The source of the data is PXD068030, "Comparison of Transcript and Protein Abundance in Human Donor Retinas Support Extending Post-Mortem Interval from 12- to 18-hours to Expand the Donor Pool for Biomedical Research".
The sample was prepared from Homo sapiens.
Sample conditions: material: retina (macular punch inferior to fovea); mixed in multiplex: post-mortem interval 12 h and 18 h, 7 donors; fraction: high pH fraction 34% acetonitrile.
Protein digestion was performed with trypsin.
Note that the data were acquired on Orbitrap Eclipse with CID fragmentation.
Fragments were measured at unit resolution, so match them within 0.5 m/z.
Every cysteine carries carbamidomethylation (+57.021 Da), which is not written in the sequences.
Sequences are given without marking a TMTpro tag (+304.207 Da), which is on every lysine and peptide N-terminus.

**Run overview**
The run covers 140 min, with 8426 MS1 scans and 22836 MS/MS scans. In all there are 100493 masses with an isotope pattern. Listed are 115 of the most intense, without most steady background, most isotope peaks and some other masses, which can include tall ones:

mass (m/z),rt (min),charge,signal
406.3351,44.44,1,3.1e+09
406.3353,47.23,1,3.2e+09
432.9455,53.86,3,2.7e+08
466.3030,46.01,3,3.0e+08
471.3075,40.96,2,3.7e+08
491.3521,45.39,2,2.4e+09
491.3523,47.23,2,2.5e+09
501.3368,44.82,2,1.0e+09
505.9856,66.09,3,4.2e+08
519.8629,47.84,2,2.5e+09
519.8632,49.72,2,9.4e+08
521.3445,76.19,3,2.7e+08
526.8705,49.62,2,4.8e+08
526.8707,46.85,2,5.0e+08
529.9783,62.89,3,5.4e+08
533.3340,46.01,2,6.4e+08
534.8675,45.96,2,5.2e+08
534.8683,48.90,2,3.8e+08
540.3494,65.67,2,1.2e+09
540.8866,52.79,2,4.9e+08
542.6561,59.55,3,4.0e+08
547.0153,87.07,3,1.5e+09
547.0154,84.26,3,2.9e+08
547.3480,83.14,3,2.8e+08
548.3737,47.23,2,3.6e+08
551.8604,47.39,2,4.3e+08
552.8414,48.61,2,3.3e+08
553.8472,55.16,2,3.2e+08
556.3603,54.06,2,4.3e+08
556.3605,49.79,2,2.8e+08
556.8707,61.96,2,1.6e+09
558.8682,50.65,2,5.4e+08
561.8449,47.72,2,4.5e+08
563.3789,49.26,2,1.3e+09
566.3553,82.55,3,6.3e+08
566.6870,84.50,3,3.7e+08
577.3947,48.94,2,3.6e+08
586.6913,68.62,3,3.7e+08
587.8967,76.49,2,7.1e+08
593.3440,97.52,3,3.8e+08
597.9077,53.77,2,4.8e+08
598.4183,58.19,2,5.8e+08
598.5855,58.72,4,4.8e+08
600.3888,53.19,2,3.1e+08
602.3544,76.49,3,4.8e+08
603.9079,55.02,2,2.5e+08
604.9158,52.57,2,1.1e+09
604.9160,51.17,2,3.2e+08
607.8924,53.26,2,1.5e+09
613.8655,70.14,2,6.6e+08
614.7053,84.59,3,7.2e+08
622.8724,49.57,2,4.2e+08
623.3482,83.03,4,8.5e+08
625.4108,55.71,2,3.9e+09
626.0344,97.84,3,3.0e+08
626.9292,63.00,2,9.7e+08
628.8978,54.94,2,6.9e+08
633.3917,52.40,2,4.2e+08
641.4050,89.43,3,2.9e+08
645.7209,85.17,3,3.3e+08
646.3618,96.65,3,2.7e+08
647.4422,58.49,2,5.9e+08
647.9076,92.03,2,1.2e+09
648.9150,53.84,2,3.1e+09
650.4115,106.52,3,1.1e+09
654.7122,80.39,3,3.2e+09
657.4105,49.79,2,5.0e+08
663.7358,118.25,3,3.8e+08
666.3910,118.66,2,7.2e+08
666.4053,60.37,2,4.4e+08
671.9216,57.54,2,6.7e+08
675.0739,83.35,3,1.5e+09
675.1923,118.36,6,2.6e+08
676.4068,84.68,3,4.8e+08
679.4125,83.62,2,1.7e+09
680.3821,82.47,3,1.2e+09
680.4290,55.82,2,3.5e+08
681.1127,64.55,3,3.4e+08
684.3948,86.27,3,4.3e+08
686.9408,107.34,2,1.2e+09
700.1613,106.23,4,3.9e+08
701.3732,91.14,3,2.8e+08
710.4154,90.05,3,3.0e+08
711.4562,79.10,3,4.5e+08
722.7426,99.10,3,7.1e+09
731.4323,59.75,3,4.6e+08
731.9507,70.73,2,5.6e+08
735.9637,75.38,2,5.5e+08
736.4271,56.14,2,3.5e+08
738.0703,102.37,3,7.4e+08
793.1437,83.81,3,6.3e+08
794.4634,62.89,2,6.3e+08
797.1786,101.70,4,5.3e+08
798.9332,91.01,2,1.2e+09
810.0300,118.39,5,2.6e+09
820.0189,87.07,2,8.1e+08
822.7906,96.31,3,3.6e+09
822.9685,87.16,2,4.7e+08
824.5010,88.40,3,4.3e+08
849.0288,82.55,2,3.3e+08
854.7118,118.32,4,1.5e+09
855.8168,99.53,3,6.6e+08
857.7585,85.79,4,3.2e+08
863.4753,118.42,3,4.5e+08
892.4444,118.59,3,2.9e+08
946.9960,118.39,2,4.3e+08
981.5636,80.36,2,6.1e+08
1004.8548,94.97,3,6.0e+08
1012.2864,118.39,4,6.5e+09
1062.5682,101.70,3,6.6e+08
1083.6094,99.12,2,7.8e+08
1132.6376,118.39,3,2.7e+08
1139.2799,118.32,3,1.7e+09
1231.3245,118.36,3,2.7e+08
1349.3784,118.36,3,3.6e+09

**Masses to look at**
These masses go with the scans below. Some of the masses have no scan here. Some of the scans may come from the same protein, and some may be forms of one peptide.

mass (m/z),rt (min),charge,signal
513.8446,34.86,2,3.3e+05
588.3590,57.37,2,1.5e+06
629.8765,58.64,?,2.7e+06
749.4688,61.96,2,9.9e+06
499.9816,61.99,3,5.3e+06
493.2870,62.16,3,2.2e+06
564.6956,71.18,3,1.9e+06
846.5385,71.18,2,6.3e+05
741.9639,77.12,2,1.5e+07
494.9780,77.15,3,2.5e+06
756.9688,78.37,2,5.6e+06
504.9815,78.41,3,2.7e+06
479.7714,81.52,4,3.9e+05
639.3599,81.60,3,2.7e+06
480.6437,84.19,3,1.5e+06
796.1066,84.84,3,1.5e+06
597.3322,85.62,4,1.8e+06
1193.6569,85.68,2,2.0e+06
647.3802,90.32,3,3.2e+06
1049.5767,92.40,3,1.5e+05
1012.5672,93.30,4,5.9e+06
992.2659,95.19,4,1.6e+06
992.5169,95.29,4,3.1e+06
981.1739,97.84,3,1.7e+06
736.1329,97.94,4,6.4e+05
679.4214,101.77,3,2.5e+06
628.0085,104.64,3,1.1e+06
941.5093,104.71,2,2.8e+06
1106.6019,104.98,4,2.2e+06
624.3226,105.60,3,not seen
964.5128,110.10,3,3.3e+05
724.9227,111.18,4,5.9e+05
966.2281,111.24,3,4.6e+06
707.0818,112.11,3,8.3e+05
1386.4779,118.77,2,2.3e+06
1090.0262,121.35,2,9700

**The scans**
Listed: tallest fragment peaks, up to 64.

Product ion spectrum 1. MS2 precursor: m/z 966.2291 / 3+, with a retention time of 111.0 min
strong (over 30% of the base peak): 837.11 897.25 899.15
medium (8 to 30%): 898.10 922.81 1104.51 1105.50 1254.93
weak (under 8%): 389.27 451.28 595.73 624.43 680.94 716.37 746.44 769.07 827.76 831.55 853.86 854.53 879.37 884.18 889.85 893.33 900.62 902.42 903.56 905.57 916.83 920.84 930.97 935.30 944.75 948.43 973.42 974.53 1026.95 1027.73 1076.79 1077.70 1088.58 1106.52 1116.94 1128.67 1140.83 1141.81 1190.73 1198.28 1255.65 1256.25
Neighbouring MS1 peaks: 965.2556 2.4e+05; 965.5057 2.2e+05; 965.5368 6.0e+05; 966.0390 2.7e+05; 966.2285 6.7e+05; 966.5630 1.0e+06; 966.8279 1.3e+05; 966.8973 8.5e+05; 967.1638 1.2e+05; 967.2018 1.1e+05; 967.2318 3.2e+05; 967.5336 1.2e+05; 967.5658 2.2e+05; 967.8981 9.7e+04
Likeliest peptide: EIISSASVVGLKPYVENIWAL - confident
From: Cullin-associated NEDD8-dissociated protein 1 (CAND1, Q86VP6)
Labelled peaks: b12^2 at 897.25, b15^2 at 1076.79, y9 at 1104.51, y9+i at 1105.50, b17^2 at 1198.28, b18^2 at 1254.93

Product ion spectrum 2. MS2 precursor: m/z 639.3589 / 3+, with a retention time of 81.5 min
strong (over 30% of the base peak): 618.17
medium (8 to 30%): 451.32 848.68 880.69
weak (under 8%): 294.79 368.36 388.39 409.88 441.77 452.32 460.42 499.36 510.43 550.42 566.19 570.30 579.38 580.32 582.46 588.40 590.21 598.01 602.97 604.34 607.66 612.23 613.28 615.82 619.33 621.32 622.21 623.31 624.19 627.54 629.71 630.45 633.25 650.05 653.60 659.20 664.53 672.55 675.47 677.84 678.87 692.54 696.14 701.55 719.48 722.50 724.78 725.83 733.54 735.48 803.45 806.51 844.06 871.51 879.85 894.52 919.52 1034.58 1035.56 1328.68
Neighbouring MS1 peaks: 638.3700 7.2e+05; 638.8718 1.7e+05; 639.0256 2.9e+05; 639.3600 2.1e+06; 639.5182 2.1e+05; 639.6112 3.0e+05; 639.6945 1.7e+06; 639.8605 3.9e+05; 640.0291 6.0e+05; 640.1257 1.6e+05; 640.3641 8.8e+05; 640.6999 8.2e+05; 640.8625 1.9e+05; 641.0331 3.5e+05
Likeliest peptide: SIIGMIDM[Oxidation]FHK - confident
From: Protein S100-A7 (S100A7, P31151) (or a close relative)
Labelled peaks: y2^2 at 294.79, y4^2 at 441.77, y1 at 451.32, y1+i at 452.32, y5^2 at 499.36, b8-H2O^2 at 582.46, y2 at 588.40, b3 at 618.17, b3+i at 619.33, y7^2 at 621.32, y8^2 at 650.05, b4 at 675.47, b10^2 at 733.54, y3 at 735.48, b5 at 806.51, b6 at 919.52, b7 at 1034.58, b7+i at 1035.56, b9 at 1328.68

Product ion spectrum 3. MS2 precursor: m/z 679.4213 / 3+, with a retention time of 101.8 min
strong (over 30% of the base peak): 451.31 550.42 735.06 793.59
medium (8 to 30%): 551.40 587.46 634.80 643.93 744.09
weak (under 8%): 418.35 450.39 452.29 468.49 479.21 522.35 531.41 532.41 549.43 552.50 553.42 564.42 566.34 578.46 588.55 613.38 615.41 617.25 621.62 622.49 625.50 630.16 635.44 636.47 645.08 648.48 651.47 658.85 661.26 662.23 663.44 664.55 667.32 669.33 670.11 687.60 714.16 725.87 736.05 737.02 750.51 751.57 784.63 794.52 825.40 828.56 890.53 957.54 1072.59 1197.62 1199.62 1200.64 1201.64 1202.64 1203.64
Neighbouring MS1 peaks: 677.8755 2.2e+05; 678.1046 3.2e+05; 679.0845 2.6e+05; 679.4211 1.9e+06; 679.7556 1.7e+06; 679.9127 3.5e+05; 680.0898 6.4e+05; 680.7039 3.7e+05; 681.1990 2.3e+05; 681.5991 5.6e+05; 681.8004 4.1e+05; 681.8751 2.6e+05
Likeliest peptide: ILPSLEDTLSLVK - confident
From: tRNA-dihydrouridine(20) synthase [NAD(P)+]-like (DUS2, Q9NX74)
Labelled peaks: y1 at 451.31, y1+i at 452.29, b2 at 531.41, y2 at 550.42, y2+i at 551.40, b8-H2O^2 at 578.46, b8^2 at 587.46, b9-H2O^2 at 634.80, b9^2 at 643.93, y3 at 663.44, y3+i at 664.55, b11-H2O^2 at 735.06, b11^2 at 744.09, y4 at 750.51, y4+i at 751.57, b12-H2O^2 at 784.63, b12^2 at 793.59

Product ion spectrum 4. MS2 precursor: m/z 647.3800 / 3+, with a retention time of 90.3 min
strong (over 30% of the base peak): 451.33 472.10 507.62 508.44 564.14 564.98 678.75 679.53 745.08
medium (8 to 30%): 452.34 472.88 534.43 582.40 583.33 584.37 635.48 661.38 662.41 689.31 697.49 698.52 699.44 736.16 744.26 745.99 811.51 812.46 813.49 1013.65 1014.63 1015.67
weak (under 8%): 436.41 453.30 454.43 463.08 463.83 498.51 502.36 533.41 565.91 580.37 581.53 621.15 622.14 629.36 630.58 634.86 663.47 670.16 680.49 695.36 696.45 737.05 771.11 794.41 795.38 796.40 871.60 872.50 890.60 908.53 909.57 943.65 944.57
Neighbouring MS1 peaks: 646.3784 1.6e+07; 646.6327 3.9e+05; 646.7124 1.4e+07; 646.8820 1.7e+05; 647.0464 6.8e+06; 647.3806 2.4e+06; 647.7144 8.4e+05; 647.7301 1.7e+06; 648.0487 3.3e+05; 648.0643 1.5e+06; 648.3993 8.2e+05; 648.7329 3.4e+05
Likeliest peptide: MFKLCSNK - tentative
From: Isoform 2 of Glycine N-acyltransferase-like protein 1 (GLYATL1, Q969I3-2), if the peptide is right
Labelled peaks: b1 at 436.41, y1 at 451.33, y1+i at 452.34, y6^2 at 679.53, y4 at 812.46

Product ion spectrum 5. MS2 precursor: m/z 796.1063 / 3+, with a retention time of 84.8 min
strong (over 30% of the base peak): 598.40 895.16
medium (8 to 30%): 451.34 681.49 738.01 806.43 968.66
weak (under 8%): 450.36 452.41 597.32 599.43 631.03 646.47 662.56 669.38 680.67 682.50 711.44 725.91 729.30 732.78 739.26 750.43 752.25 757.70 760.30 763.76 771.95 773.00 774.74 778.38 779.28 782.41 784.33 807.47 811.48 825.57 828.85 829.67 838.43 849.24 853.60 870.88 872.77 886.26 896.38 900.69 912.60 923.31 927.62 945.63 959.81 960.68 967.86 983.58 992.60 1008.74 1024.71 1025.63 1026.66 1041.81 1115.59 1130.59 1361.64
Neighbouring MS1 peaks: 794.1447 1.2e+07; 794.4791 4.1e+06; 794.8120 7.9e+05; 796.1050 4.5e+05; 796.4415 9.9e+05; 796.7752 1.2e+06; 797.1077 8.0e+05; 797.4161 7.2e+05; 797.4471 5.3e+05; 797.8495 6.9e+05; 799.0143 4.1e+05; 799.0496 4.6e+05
Likeliest peptide: NNLCPSGSNIISNLFK - confident
From: CD81 antigen (CD81, P60033)
Labelled peaks: y1 at 451.34, y1+i at 452.41, y2 at 598.40, y2+i at 599.43, b3 at 646.47, b10^2 at 681.49, y3 at 711.44, b11^2 at 738.01, b4 at 806.43, y4 at 825.57, b14^2 at 895.16, y5 at 912.60, b15^2 at 968.66, y6 at 1025.63, y6+i at 1026.66, b10 at 1361.64

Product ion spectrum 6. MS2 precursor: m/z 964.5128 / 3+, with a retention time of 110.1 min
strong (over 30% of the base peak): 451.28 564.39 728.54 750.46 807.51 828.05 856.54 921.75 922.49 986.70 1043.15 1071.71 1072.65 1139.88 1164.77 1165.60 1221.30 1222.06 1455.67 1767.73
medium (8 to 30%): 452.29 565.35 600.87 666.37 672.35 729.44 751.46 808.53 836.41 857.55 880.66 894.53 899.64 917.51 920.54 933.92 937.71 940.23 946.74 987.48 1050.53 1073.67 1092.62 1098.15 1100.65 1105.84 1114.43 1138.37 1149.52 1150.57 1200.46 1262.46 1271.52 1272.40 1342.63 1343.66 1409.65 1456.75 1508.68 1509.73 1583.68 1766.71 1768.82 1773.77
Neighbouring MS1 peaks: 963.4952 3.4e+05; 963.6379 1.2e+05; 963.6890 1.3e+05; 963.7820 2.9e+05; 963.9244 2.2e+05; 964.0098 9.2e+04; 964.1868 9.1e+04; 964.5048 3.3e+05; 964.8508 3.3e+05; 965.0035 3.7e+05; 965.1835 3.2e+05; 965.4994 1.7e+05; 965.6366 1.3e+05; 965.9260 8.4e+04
Likeliest peptide: EEFQQYAAALQAGMEIGWLK - confident
From: Quinone oxidoreductase (CRYZ, Q08257)
Labelled peaks: y1 at 451.28, y1+i at 452.29, y2 at 564.39, y2+i at 565.35, b7^2 at 600.87, b10^2 at 728.54, y3 at 750.46, y3+i at 751.46, y4 at 807.51, y4+i at 808.53, b12^2 at 828.05, b13^2 at 856.54, y5 at 920.54, b14^2 at 921.75, b15^2 at 986.70, b16^2 at 1043.15, b17^2 at 1071.71, b18^2 at 1164.77, b7 at 1200.46, b19^2 at 1221.30, b8 at 1271.52, b8+i at 1272.40, b9 at 1342.63, b9+i at 1343.66, b10 at 1455.67, b10+i at 1456.75, b11 at 1583.68

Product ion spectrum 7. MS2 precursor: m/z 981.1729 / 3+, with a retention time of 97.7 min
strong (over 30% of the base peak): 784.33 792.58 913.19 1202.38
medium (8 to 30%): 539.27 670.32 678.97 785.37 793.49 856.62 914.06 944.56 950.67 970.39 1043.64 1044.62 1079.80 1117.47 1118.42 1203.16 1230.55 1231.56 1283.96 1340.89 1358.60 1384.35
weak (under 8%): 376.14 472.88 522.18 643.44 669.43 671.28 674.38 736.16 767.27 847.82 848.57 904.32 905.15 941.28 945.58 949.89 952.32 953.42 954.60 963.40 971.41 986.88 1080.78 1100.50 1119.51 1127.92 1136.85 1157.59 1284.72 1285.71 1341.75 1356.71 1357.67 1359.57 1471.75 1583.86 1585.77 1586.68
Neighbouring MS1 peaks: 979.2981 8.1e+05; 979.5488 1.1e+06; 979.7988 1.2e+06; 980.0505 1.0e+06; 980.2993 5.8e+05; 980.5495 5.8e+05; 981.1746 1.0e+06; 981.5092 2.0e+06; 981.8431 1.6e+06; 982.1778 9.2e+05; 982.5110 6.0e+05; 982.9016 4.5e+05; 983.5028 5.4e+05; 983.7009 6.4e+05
Likeliest peptide: QQIGNVVNQANLQLFWNMYNSR - confident
From: Isoform 2 of Protein NDRG4 (NDRG4, Q9ULP0-2) (or a close relative)
Labelled peaks: y3 at 376.14, y4-NH3 at 522.18, y4 at 539.27, y5 at 670.32, y5+i at 671.28, b3 at 674.38, b10^2 at 678.97, y6-NH3 at 767.27, y6 at 784.33, y6+i at 785.37, b12^2 at 792.58, b13^2 at 856.62, b14^2 at 913.19, b6 at 944.56, b6+i at 945.58, y15^2 at 949.89, y7-H2O at 952.32, y7-NH3 at 953.42, y7 at 970.39, y7+i at 971.41, b7 at 1043.64, b7+i at 1044.62, b16^2 at 1079.80, y8-NH3 at 1100.50, y8 at 1117.47, y8+i at 1118.42, b8 at 1157.59, b18^2 at 1202.38, y9 at 1230.55, y9+i at 1231.56, b19^2 at 1283.96, b9 at 1285.71, b20^2 at 1340.89, b10 at 1356.71, b10+i at 1357.67, y10 at 1358.60, y10+i at 1359.57, b21^2 at 1384.35, y11 at 1471.75, b12 at 1583.86, y12 at 1585.77, y12+i at 1586.68

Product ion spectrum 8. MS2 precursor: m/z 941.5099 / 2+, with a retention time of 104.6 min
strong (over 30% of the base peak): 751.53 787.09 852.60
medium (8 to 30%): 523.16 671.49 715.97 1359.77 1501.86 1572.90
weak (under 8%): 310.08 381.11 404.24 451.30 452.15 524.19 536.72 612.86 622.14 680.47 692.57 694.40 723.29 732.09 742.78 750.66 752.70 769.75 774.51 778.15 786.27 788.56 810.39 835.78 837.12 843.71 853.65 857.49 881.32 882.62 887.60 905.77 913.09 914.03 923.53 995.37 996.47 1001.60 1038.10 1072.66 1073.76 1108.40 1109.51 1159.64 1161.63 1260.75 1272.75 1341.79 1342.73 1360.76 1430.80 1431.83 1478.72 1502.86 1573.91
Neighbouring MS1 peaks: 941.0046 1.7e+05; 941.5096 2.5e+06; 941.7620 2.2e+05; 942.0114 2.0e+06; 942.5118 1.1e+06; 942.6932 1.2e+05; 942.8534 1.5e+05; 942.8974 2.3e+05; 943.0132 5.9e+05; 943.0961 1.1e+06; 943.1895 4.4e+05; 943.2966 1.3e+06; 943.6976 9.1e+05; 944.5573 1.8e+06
Likeliest peptide: VLGSILNASTVAAAMC - confident
From: RNA-binding protein RO60 (RO60, P10155)
Labelled peaks: y2 at 310.08, y3 at 381.11, y4 at 452.15, y5 at 523.16, y5+i at 524.19, y6 at 622.14, y7 at 723.29, b5 at 774.51, y8 at 810.39, b6 at 887.60, y10 at 995.37, y10+i at 996.47, b7 at 1001.60, b8 at 1072.66, b8+i at 1073.76, y11 at 1108.40, y11+i at 1109.51, b9 at 1159.64, b10 at 1260.75, b11-H2O at 1341.79, b11 at 1359.77, b11+i at 1360.76, b12 at 1430.80, b12+i at 1431.83, b13 at 1501.86, b13+i at 1502.86, b14 at 1572.90, b14+i at 1573.91

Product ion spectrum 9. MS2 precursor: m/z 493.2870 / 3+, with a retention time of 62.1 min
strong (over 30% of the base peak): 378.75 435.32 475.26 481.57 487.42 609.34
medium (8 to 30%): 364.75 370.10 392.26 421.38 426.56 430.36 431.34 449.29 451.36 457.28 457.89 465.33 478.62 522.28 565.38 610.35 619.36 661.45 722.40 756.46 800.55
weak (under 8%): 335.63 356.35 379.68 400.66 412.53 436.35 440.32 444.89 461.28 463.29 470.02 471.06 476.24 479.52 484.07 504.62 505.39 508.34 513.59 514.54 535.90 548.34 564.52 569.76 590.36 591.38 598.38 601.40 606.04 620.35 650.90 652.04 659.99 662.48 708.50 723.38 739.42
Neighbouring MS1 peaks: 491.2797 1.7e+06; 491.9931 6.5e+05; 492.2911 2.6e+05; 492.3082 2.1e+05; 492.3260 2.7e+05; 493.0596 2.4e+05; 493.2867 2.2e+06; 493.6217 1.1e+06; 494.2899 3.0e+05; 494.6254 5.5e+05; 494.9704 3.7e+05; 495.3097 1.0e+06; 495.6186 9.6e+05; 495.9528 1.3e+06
Likeliest peptide: LSNHISSLFR - confident
From: Glucose-6-phosphate 1-dehydrogenase (G6PD, P11413)
Labelled peaks: b4^2 at 378.75, y7-H2O^2 at 421.38, y7^2 at 430.36, y3 or b5^2 at 435.32, b2 at 505.39, y4 at 522.28, b3-H2O at 601.40, y5 at 609.34, y5+i at 610.35, b3 at 619.36, b3+i at 620.35, y6 at 722.40, y6+i at 723.38, b4-NH3 at 739.42, b4 at 756.46

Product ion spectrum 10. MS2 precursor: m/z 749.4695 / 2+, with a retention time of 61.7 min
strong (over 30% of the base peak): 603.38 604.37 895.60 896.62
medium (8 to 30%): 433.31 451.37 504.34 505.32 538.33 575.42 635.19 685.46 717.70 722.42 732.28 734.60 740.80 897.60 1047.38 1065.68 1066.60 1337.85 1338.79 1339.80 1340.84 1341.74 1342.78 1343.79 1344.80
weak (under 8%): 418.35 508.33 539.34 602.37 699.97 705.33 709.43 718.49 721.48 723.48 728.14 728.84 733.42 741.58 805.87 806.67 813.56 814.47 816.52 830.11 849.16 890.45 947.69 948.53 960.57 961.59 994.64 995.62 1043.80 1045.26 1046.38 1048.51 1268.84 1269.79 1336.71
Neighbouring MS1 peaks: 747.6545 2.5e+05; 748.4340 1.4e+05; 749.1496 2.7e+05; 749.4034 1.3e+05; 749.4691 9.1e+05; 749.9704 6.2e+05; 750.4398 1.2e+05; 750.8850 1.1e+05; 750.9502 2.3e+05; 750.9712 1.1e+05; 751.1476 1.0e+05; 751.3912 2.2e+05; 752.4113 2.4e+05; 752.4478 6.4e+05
Likeliest peptide: QAVPLFSK - confident
From: Apoptosis inhibitor 5 (API5, Q9BZZ5)
Labelled peaks: b1 at 433.31, y1 at 451.37, b2 at 504.34, b2+i at 505.32, y2 at 538.33, y2+i at 539.34, a3 at 575.42, b3 at 603.38, b3+i at 604.37, y3 at 685.46, p-H2O^2 at 740.80, b5 at 813.56, b5+i at 814.47, y5 at 895.60, y5+i at 896.62, b6 at 960.57, b6+i at 961.59, y6 at 994.64, y6+i at 995.62, y7 at 1065.68

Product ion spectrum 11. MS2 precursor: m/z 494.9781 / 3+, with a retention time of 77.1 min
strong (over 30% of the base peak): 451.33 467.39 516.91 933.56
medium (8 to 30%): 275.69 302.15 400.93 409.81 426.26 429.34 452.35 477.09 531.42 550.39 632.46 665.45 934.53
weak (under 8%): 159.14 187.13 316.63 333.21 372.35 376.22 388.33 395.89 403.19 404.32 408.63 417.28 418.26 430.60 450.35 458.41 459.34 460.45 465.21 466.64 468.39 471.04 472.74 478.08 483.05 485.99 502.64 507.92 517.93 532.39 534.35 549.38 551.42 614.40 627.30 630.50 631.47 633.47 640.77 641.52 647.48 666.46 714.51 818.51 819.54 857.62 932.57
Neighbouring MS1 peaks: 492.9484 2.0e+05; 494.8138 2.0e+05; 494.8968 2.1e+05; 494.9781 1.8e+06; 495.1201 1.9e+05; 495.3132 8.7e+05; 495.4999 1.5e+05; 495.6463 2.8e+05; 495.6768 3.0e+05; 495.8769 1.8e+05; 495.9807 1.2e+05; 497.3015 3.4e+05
Likeliest peptide: LLTWDVK - confident
From: Haloacid dehalogenase-like hydrolase domain-containing protein 3 (HDHD3, Q9BSH5)
Labelled peaks: immonium W at 159.14, y2^2 at 275.69, y3^2 at 333.21, b4-H2O^2 at 400.93, b4^2 at 409.81, y4^2 at 426.26, y1 at 451.33, y1+i at 452.35, b5^2 at 467.39, y5^2 at 477.09, b6^2 at 516.91, b2 at 531.42, y2 at 550.39, y2+i at 551.42, b3-H2O at 614.40, b3 at 632.46, b3+i at 633.47, y3-H2O at 647.48, y3 at 665.45, y3+i at 666.46, b4 at 818.51, b4+i at 819.54, b5 at 933.56, b5+i at 934.53

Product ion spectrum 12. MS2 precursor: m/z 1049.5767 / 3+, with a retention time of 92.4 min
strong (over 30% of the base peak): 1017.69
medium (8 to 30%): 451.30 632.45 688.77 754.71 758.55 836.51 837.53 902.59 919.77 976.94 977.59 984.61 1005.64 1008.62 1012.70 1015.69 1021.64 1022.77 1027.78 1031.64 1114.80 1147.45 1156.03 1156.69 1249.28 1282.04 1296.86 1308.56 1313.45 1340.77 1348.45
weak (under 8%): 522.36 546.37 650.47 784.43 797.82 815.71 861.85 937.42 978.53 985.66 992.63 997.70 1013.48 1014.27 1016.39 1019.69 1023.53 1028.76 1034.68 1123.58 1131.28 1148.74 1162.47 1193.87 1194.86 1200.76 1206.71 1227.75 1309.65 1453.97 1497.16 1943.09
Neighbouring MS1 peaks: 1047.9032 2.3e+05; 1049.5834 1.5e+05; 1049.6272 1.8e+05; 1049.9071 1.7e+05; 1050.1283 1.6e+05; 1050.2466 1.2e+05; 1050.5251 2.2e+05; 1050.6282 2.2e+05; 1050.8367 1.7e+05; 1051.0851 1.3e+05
Likeliest peptide: KGDILQIMSQDDATWWQAK - confident
From: MAGUK p55 subfamily member 7 (MPP7, Q5T2T1)
Labelled peaks: y1 at 451.30, y2 at 522.36, b6^2 or y3-H2O at 632.45, y3 at 650.47, b8^2 at 754.71, y4 at 836.51, y4+i at 837.53, b11^2 at 919.77, b12^2 at 976.94, y14-H2O^2 at 997.70, y5-NH3 or b4-NH3 at 1005.64, b13^2 at 1012.70, b4 or y5 at 1022.77, y6 at 1123.58, b15-H2O^2 at 1147.45, b15^2 at 1156.03, y7 at 1194.86, b16^2 at 1249.28, b17^2 at 1313.45

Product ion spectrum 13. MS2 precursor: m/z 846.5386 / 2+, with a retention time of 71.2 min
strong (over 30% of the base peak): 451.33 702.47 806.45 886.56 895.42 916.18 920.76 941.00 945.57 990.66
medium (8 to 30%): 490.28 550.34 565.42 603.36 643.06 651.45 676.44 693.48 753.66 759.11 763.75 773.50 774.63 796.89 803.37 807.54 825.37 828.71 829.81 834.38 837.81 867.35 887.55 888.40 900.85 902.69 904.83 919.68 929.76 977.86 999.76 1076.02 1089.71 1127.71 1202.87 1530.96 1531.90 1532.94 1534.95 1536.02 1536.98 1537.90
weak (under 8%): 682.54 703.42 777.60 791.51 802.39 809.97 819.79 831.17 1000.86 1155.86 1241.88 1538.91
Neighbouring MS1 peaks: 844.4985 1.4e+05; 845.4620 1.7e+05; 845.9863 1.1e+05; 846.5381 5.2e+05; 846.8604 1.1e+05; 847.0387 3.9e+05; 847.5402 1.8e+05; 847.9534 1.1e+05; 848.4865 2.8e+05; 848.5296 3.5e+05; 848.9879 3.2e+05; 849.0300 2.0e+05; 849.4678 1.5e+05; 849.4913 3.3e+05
Likeliest peptide: GQIVAILQNK - confident
From: Rho guanine nucleotide exchange factor 37 (ARHGEF37, A1IGU5)
Labelled peaks: y1 at 451.33, b2 at 490.28, y2 at 565.42, b3 at 603.36, y3-NH3 at 676.44, y3 at 693.48, b4 at 702.47, b4+i at 703.42, b5 at 773.50, b5+i at 774.63, y4 at 806.45, y4+i at 807.54, p-H2O^2 at 837.81, b6 at 886.56, b6+i at 887.55, y5 at 919.68, y6 at 990.66, b7 at 999.76, b7+i at 1000.86, y7 at 1089.71, b8 at 1127.71, y8 at 1202.87, b9 at 1241.88

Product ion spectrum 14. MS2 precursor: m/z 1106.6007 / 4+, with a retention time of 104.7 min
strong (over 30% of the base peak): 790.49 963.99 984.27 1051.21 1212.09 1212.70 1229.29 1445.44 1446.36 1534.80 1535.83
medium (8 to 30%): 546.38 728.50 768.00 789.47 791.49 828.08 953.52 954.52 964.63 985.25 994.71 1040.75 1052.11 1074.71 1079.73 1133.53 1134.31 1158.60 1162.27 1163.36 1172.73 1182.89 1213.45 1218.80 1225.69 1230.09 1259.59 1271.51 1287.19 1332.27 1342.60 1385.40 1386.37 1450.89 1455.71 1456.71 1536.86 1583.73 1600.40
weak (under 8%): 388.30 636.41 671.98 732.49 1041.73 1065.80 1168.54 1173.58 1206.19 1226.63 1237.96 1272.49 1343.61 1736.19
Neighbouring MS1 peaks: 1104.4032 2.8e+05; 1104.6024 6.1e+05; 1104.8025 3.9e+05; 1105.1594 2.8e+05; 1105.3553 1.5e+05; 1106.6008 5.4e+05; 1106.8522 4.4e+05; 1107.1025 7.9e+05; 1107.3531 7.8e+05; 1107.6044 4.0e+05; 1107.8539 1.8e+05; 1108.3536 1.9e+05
Compared with scan 6, this peptide measures about 1531.86 Da heavier. Shared peaks include scan 6's b8, b9, b10, b10^2, b11 and b12^2.
Likeliest peptide: EEFQQYAAALQAGM[Oxidation]EIGWLKPVIGSQYPLEK - confident
From: Quinone oxidoreductase (CRYZ, Q08257)
Labelled peaks: b8^2 at 636.41, b9^2 at 671.98, b10^2 at 728.50, y11^2 at 768.00, y4 at 790.49, y4+i at 791.49, b12^2 at 828.08, y5 at 953.52, y5+i at 954.52, y12^2 at 984.27, b15^2 at 994.71, y13^2 at 1040.75, b16^2 at 1051.21, b17^2 at 1079.73, y15^2 at 1162.27, y7 at 1168.54, b18^2 at 1172.73, y16^2 at 1218.80, y8 at 1225.69, y8+i at 1226.63, b19^2 at 1229.29, b8 at 1271.51, b8+i at 1272.49, b9 at 1342.60, b9+i at 1343.61, y19^2 at 1385.40, b20^2 at 1445.44, b10 at 1455.71, b10+i at 1456.71, y11 at 1534.80, y11+i at 1535.83, b11 at 1583.73, b26^2 at 1736.19

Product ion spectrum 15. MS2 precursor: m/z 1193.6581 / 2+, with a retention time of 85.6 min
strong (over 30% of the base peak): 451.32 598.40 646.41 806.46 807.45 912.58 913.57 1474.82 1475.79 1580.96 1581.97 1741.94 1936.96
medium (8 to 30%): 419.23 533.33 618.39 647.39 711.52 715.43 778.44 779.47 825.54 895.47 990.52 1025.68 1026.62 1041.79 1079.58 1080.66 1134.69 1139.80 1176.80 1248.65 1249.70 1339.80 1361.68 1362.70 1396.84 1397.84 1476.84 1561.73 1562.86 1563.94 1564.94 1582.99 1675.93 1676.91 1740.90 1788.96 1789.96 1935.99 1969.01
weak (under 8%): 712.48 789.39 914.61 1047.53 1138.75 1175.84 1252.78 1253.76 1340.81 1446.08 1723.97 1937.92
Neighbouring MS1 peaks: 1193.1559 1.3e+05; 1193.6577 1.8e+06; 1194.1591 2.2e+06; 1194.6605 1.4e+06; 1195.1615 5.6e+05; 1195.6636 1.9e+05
The same neutral mass as scan 5, in a different charge state. Shared peaks include scan 5's b4, b10, y1, y2, y3, y4, y5 and y6.
Likeliest peptide: NNLCPSGSNIISNLFK - confident
From: CD81 antigen (CD81, P60033)
Labelled peaks: b1 at 419.23, y1 at 451.32, b2 at 533.33, y2 at 598.40, a3 at 618.39, b3 at 646.41, b3+i at 647.39, y3 at 711.52, y3+i at 712.48, a4 at 778.44, b4-NH3 at 789.39, b4 at 806.46, b4+i at 807.45, y4 at 825.54, y5-NH3 at 895.47, y5 at 912.58, y5+i at 913.57, b6 at 990.52, y6 at 1025.68, y6+i at 1026.62, b7 at 1047.53, b8 at 1134.69, y7 at 1138.75, b9 at 1248.65, b9+i at 1249.70, y8 at 1252.78, y8+i at 1253.76, y9 at 1339.80, y9+i at 1340.81, b10 at 1361.68, b10+i at 1362.70, y10 at 1396.84, y10+i at 1397.84, b11 at 1474.82, b11+i at 1475.79, b12 at 1561.73, y12-H2O at 1562.86, y12 at 1580.96, y12+i at 1581.97, b13 at 1675.93, b13+i at 1676.91, y13-NH3 at 1723.97, y13 at 1740.90, y13+i at 1741.94, b14 at 1788.96, b14+i at 1789.96, b15 at 1935.99, b15+i at 1936.96

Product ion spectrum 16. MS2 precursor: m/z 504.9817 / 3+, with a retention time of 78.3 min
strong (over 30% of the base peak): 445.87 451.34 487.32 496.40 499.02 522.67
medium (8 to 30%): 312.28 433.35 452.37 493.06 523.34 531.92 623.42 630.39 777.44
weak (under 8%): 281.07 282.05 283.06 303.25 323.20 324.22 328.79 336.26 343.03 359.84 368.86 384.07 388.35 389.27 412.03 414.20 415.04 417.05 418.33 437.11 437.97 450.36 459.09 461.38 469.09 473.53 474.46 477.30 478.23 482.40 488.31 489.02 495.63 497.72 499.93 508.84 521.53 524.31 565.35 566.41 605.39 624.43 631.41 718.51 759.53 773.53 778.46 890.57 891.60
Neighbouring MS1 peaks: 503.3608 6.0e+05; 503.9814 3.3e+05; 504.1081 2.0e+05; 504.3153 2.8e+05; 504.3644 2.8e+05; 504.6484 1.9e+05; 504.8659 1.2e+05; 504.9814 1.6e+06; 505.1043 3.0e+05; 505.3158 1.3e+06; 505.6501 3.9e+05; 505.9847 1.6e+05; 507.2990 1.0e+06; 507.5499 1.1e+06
Likeliest peptide: LPDFLTAK - confident
From: Apoptosis inhibitor 5 (API5, Q9BZZ5)
Labelled peaks: y3^2 at 312.28, y4^2 at 368.86, b4^2 at 389.27, y1-H2O or y5-H2O^2 at 433.35, b5^2 at 445.87, y1 at 451.34, y1+i at 452.37, a2 at 487.32, b6^2 at 496.40, p-H2O^3 at 499.02, b7^2 at 531.92, y3 at 623.42, y3+i at 624.43, b3 at 630.39, b3+i at 631.41, b4 at 777.44, b4+i at 778.46, b5 at 890.57, b5+i at 891.60

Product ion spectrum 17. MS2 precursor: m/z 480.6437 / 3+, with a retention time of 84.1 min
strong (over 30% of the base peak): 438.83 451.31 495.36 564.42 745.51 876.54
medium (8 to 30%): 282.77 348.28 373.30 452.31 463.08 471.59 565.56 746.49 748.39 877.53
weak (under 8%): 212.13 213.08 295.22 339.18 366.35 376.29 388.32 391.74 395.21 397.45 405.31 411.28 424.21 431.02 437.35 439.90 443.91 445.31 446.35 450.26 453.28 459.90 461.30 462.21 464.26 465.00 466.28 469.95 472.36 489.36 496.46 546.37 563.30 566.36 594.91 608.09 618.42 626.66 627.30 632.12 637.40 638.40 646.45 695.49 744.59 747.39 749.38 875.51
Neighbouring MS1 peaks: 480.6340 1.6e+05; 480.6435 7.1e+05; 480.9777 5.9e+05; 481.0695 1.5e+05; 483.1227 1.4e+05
Likeliest peptide: ILDVMLK - doubtful; or IVVEMIK - doubtful; or DLIVMLK - doubtful
Labelled peaks for the first candidate: y2^2 at 282.77, y3^2 at 348.28, b4^2 at 373.30, b5^2 at 438.83, y1 at 451.31, y1+i at 452.31, b6^2 at 495.36, y2-H2O at 546.37, y2 at 564.42, y2+i at 565.56, b3 at 646.45, y3 at 695.49, b4 at 745.51, b4+i at 746.49, b5 at 876.54, b5+i at 877.53

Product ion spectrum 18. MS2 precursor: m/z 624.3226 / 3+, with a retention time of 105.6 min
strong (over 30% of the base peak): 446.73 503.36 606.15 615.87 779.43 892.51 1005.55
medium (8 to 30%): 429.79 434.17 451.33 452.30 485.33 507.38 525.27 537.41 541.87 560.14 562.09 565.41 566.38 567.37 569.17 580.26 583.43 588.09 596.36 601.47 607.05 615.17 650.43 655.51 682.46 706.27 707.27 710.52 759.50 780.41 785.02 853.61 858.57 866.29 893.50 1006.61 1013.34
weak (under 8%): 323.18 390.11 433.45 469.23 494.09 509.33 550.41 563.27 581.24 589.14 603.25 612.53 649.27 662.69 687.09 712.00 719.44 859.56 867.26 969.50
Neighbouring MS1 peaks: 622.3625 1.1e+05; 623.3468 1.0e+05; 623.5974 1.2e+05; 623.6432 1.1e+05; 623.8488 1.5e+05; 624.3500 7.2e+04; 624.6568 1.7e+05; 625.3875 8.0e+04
Likeliest peptide: LILDVFCGSQMHF - confident
From: Glucose-6-phosphate 1-dehydrogenase (G6PD, P11413)
Labelled peaks: y3 at 434.17, a2 or b6^2 at 503.36, y8^2 at 507.38, y4 at 562.09, y4+i at 563.27, b7^2 at 583.43, y5 at 649.27, b9^2 at 655.51, y6 at 706.27, y6+i at 707.27, b10-H2O^2 at 710.52, b10^2 at 719.44, b4 at 759.50, b11^2 at 785.02, b12^2 at 853.61, b5 at 858.57, b5+i at 859.56, y7 at 866.29, y7+i at 867.26, b6 at 1005.55, b6+i at 1006.61, y8 at 1013.34

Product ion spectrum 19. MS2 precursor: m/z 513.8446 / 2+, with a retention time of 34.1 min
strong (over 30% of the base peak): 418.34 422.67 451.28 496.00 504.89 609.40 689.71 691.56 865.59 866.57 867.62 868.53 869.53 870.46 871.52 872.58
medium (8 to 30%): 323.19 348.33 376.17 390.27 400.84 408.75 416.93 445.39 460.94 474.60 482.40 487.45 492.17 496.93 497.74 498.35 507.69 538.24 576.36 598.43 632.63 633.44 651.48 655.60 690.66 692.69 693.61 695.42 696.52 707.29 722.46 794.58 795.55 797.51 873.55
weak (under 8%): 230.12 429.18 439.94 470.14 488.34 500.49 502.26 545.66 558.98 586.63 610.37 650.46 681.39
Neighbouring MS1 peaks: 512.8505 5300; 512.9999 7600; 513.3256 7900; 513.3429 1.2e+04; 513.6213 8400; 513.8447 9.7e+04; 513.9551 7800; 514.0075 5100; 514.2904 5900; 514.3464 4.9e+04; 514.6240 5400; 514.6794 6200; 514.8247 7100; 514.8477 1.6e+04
Likeliest peptide: none found

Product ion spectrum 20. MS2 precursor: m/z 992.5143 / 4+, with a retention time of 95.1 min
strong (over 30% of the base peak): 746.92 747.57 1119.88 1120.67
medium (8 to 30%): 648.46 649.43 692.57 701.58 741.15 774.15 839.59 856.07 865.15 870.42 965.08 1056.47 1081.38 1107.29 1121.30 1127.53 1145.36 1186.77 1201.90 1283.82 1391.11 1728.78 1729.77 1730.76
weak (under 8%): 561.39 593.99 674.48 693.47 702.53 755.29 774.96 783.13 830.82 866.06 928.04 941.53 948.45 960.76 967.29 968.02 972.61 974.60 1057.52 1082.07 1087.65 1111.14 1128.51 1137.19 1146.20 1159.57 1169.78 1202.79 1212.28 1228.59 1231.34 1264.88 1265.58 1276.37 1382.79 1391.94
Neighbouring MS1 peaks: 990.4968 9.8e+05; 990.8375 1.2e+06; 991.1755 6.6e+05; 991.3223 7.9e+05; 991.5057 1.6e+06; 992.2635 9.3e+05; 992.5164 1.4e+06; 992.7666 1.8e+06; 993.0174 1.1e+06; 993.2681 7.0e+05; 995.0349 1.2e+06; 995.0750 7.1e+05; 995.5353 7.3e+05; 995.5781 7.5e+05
Likeliest peptide: MVIPGGIDVNTYLQ[Deamidated]KPSQGMTAADDFFQGTR - tentative; or MVIPGGIDVNTYLQKPSQ[Deamidated]GMTAADDFFQGTR - doubtful; or MVIPGGIDVN[Deamidated]TYLQKPSQGMTAADDFFQGTR - doubtful; or MVIPGGIDVNTYLQKPSQGMTAADDFFQGTR at M+1 - doubtful
From: Dihydropyrimidinase-related protein 1 (CRMP1, Q14194)
Labelled peaks for the first candidate: b3 at 648.46, b3+i at 649.43, b11^2 at 701.58, y6 at 755.29, b13^2 at 839.59, y16-H2O^2 or y20^3 at 856.07, y16^2 at 865.15, y7 at 870.42, b7 at 972.61, y9 at 1056.47, y9+i at 1057.52, y17^2 at 1081.38, b8 at 1087.65, y28^3 at 1107.29, b15-H2O^2 at 1111.14, b15^2 at 1119.88, y10 at 1127.53, y10+i at 1128.51, y18^2 or y29^3 at 1145.36, b9 at 1186.77, y19^2 at 1201.90, b17^2 at 1212.28, y11 at 1228.59, b18^2 at 1276.37, y20^2 at 1283.82, y22^2 at 1391.11, y16 at 1728.78, y16+i at 1729.77

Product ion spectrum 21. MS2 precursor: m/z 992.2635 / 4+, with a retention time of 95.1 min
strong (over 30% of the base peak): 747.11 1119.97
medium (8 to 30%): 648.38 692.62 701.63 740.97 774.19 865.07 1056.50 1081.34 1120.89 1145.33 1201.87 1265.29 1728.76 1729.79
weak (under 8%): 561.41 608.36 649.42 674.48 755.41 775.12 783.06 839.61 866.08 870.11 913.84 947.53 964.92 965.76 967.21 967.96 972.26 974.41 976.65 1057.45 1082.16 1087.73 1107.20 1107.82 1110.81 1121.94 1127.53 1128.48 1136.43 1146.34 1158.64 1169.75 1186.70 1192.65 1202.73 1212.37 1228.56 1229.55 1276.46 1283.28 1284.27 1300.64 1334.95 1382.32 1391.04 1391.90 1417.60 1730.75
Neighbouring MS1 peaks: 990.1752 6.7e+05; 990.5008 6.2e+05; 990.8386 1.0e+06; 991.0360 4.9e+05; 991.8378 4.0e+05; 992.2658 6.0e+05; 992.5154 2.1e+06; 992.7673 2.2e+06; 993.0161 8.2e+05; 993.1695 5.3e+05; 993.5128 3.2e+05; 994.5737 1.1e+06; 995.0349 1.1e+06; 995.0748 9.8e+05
Likeliest peptide: MVIPGGIDVNTYLQKPSQGMTAADDFFQGTR - confident
From: Dihydropyrimidinase-related protein 1 (CRMP1, Q14194)
Labelled peaks: y5 at 608.36, b3 at 648.38, b3+i at 649.42, b11^2 at 701.63, b15^3 at 747.11, y6 at 755.41, y16^2 at 865.07, y9 at 1056.50, y9+i at 1057.45, y17^2 at 1081.34, b8 at 1087.73, b15^2 at 1119.97, y10 at 1127.53, y10+i at 1128.48, y18^2 at 1145.33, b9 at 1186.70, y19^2 at 1201.87, y11 at 1228.56, y11+i at 1229.55, y20^2 at 1283.28, b10 at 1300.64, y16 at 1728.76, y16+i at 1729.79

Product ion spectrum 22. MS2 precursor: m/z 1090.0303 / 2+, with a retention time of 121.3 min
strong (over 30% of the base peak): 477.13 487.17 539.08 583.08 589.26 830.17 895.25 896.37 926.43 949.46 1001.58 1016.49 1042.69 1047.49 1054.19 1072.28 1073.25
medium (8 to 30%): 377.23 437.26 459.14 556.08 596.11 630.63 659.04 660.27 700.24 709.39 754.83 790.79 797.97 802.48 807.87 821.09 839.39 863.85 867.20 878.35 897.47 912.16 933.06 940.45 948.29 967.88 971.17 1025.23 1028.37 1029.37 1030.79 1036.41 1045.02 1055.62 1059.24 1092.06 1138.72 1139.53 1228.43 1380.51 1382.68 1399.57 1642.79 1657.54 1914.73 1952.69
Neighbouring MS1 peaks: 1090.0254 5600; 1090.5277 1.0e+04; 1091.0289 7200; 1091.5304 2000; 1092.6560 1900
Likeliest peptide: no reliable match

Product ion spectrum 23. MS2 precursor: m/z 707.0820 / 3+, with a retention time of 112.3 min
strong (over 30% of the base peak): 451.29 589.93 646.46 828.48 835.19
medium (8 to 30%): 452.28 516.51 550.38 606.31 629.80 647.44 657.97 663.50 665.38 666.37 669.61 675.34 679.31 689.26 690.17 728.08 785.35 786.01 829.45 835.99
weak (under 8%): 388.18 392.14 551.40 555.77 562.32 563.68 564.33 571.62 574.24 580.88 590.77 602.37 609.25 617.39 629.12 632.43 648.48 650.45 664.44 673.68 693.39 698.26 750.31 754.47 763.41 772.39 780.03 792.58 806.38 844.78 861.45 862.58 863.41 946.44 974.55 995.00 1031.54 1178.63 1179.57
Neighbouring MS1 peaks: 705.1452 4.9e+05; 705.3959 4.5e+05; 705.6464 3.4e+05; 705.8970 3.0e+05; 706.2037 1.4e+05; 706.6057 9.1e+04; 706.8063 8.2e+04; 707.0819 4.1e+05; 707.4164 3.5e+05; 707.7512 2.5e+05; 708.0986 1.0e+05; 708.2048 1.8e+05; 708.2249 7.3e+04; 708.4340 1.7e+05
Likeliest peptide: ELSNILGFIYDVK - confident
From: Glutamate receptor ionotropic, kainate 1 (GRIK1, P39086)
Labelled peaks: y1 at 451.29, y1+i at 452.28, b7^2 at 516.51, y2 at 550.38, y2+i at 551.40, b8^2 at 589.93, a3 at 606.31, y8^2 at 629.80, b9^2 at 646.46, y3 at 665.38, y3+i at 666.37, b10^2 at 728.08, b11^2 at 785.35, y4 at 828.48, y4+i at 829.45, b12^2 at 835.19, b5 at 861.45, b5+i at 862.58, b6 at 974.55, b7 at 1031.54, b8 at 1178.63, b8+i at 1179.57

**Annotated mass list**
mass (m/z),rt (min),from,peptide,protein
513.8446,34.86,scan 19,unknown,-
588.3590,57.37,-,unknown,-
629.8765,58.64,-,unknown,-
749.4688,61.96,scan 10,QAVPLFSK,API5
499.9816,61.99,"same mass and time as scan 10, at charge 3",QAVPLFSK,API5
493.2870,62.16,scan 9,LSNHISSLFR,G6PD
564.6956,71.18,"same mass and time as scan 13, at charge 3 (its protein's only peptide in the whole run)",GQIVAILQNK,ARHGEF37 (rests on one peptide)
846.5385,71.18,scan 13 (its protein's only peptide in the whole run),GQIVAILQNK,ARHGEF37 (rests on one peptide)
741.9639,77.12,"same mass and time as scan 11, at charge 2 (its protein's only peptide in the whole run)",LLTWDVK,HDHD3 (rests on one peptide)
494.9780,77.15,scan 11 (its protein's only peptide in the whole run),LLTWDVK,HDHD3 (rests on one peptide)
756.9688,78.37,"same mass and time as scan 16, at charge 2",LPDFLTAK,API5
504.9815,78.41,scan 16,LPDFLTAK,API5
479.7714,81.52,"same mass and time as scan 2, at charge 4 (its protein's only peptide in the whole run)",SIIGMIDM[Oxidation]FHK,S100A7 (or a close relative) (rests on one peptide)
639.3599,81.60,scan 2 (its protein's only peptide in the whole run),SIIGMIDM[Oxidation]FHK,S100A7 (or a close relative) (rests on one peptide)
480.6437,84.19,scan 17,ILDVMLK (only a guess),-
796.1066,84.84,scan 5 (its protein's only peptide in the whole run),NNLCPSGSNIISNLFK,CD81 (rests on one peptide)
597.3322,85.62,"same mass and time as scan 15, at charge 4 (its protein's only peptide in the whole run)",NNLCPSGSNIISNLFK,CD81 (rests on one peptide)
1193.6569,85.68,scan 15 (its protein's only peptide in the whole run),NNLCPSGSNIISNLFK,CD81 (rests on one peptide)
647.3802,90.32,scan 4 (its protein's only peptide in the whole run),MFKLCSNK (uncertain),"GLYATL1, if the peptide is right (rests on one peptide)"
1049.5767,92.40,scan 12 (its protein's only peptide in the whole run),KGDILQIMSQDDATWWQAK,MPP7 (rests on one peptide)
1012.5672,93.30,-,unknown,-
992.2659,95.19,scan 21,MVIPGGIDVNTYLQKPSQGMTAADDFFQGTR,CRMP1
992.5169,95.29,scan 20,MVIPGGIDVNTYLQ[Deamidated]KPSQGMTAADDFFQGTR (modification uncertain),CRMP1
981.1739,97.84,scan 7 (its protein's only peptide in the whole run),QQIGNVVNQANLQLFWNMYNSR,NDRG4 (or a close relative) (rests on one peptide)
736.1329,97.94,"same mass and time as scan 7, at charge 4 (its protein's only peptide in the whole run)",QQIGNVVNQANLQLFWNMYNSR,NDRG4 (or a close relative) (rests on one peptide)
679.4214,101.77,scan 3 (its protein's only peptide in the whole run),ILPSLEDTLSLVK,DUS2 (rests on one peptide)
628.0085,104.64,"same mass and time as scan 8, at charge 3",VLGSILNASTVAAAMC,RO60
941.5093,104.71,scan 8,VLGSILNASTVAAAMC,RO60
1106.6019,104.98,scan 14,EEFQQYAAALQAGM[Oxidation]EIGWLKPVIGSQYPLEK,CRYZ
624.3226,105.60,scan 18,LILDVFCGSQMHF,G6PD
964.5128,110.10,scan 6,EEFQQYAAALQAGMEIGWLK,CRYZ
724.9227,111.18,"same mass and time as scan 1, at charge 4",EIISSASVVGLKPYVENIWAL,CAND1
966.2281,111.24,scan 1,EIISSASVVGLKPYVENIWAL,CAND1
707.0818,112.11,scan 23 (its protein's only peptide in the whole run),ELSNILGFIYDVK,GRIK1 (rests on one peptide)
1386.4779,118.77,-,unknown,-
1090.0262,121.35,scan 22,unknown,-

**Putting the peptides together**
- Scans 6 and 14: 2 peptides of Quinone oxidoreductase (CRYZ, Q08257). These scans cover residues 277-307 of its 329 residues.
- Scans 9 and 18: 2 peptides of Glucose-6-phosphate 1-dehydrogenase (G6PD, P11413). These scans cover residues 183-192 and 440-452 of its 515 residues.
- Scans 10 and 16: 2 peptides of Apoptosis inhibitor 5 (API5, Q9BZZ5). These scans cover residues 244-251 and 357-364 of its 524 residues.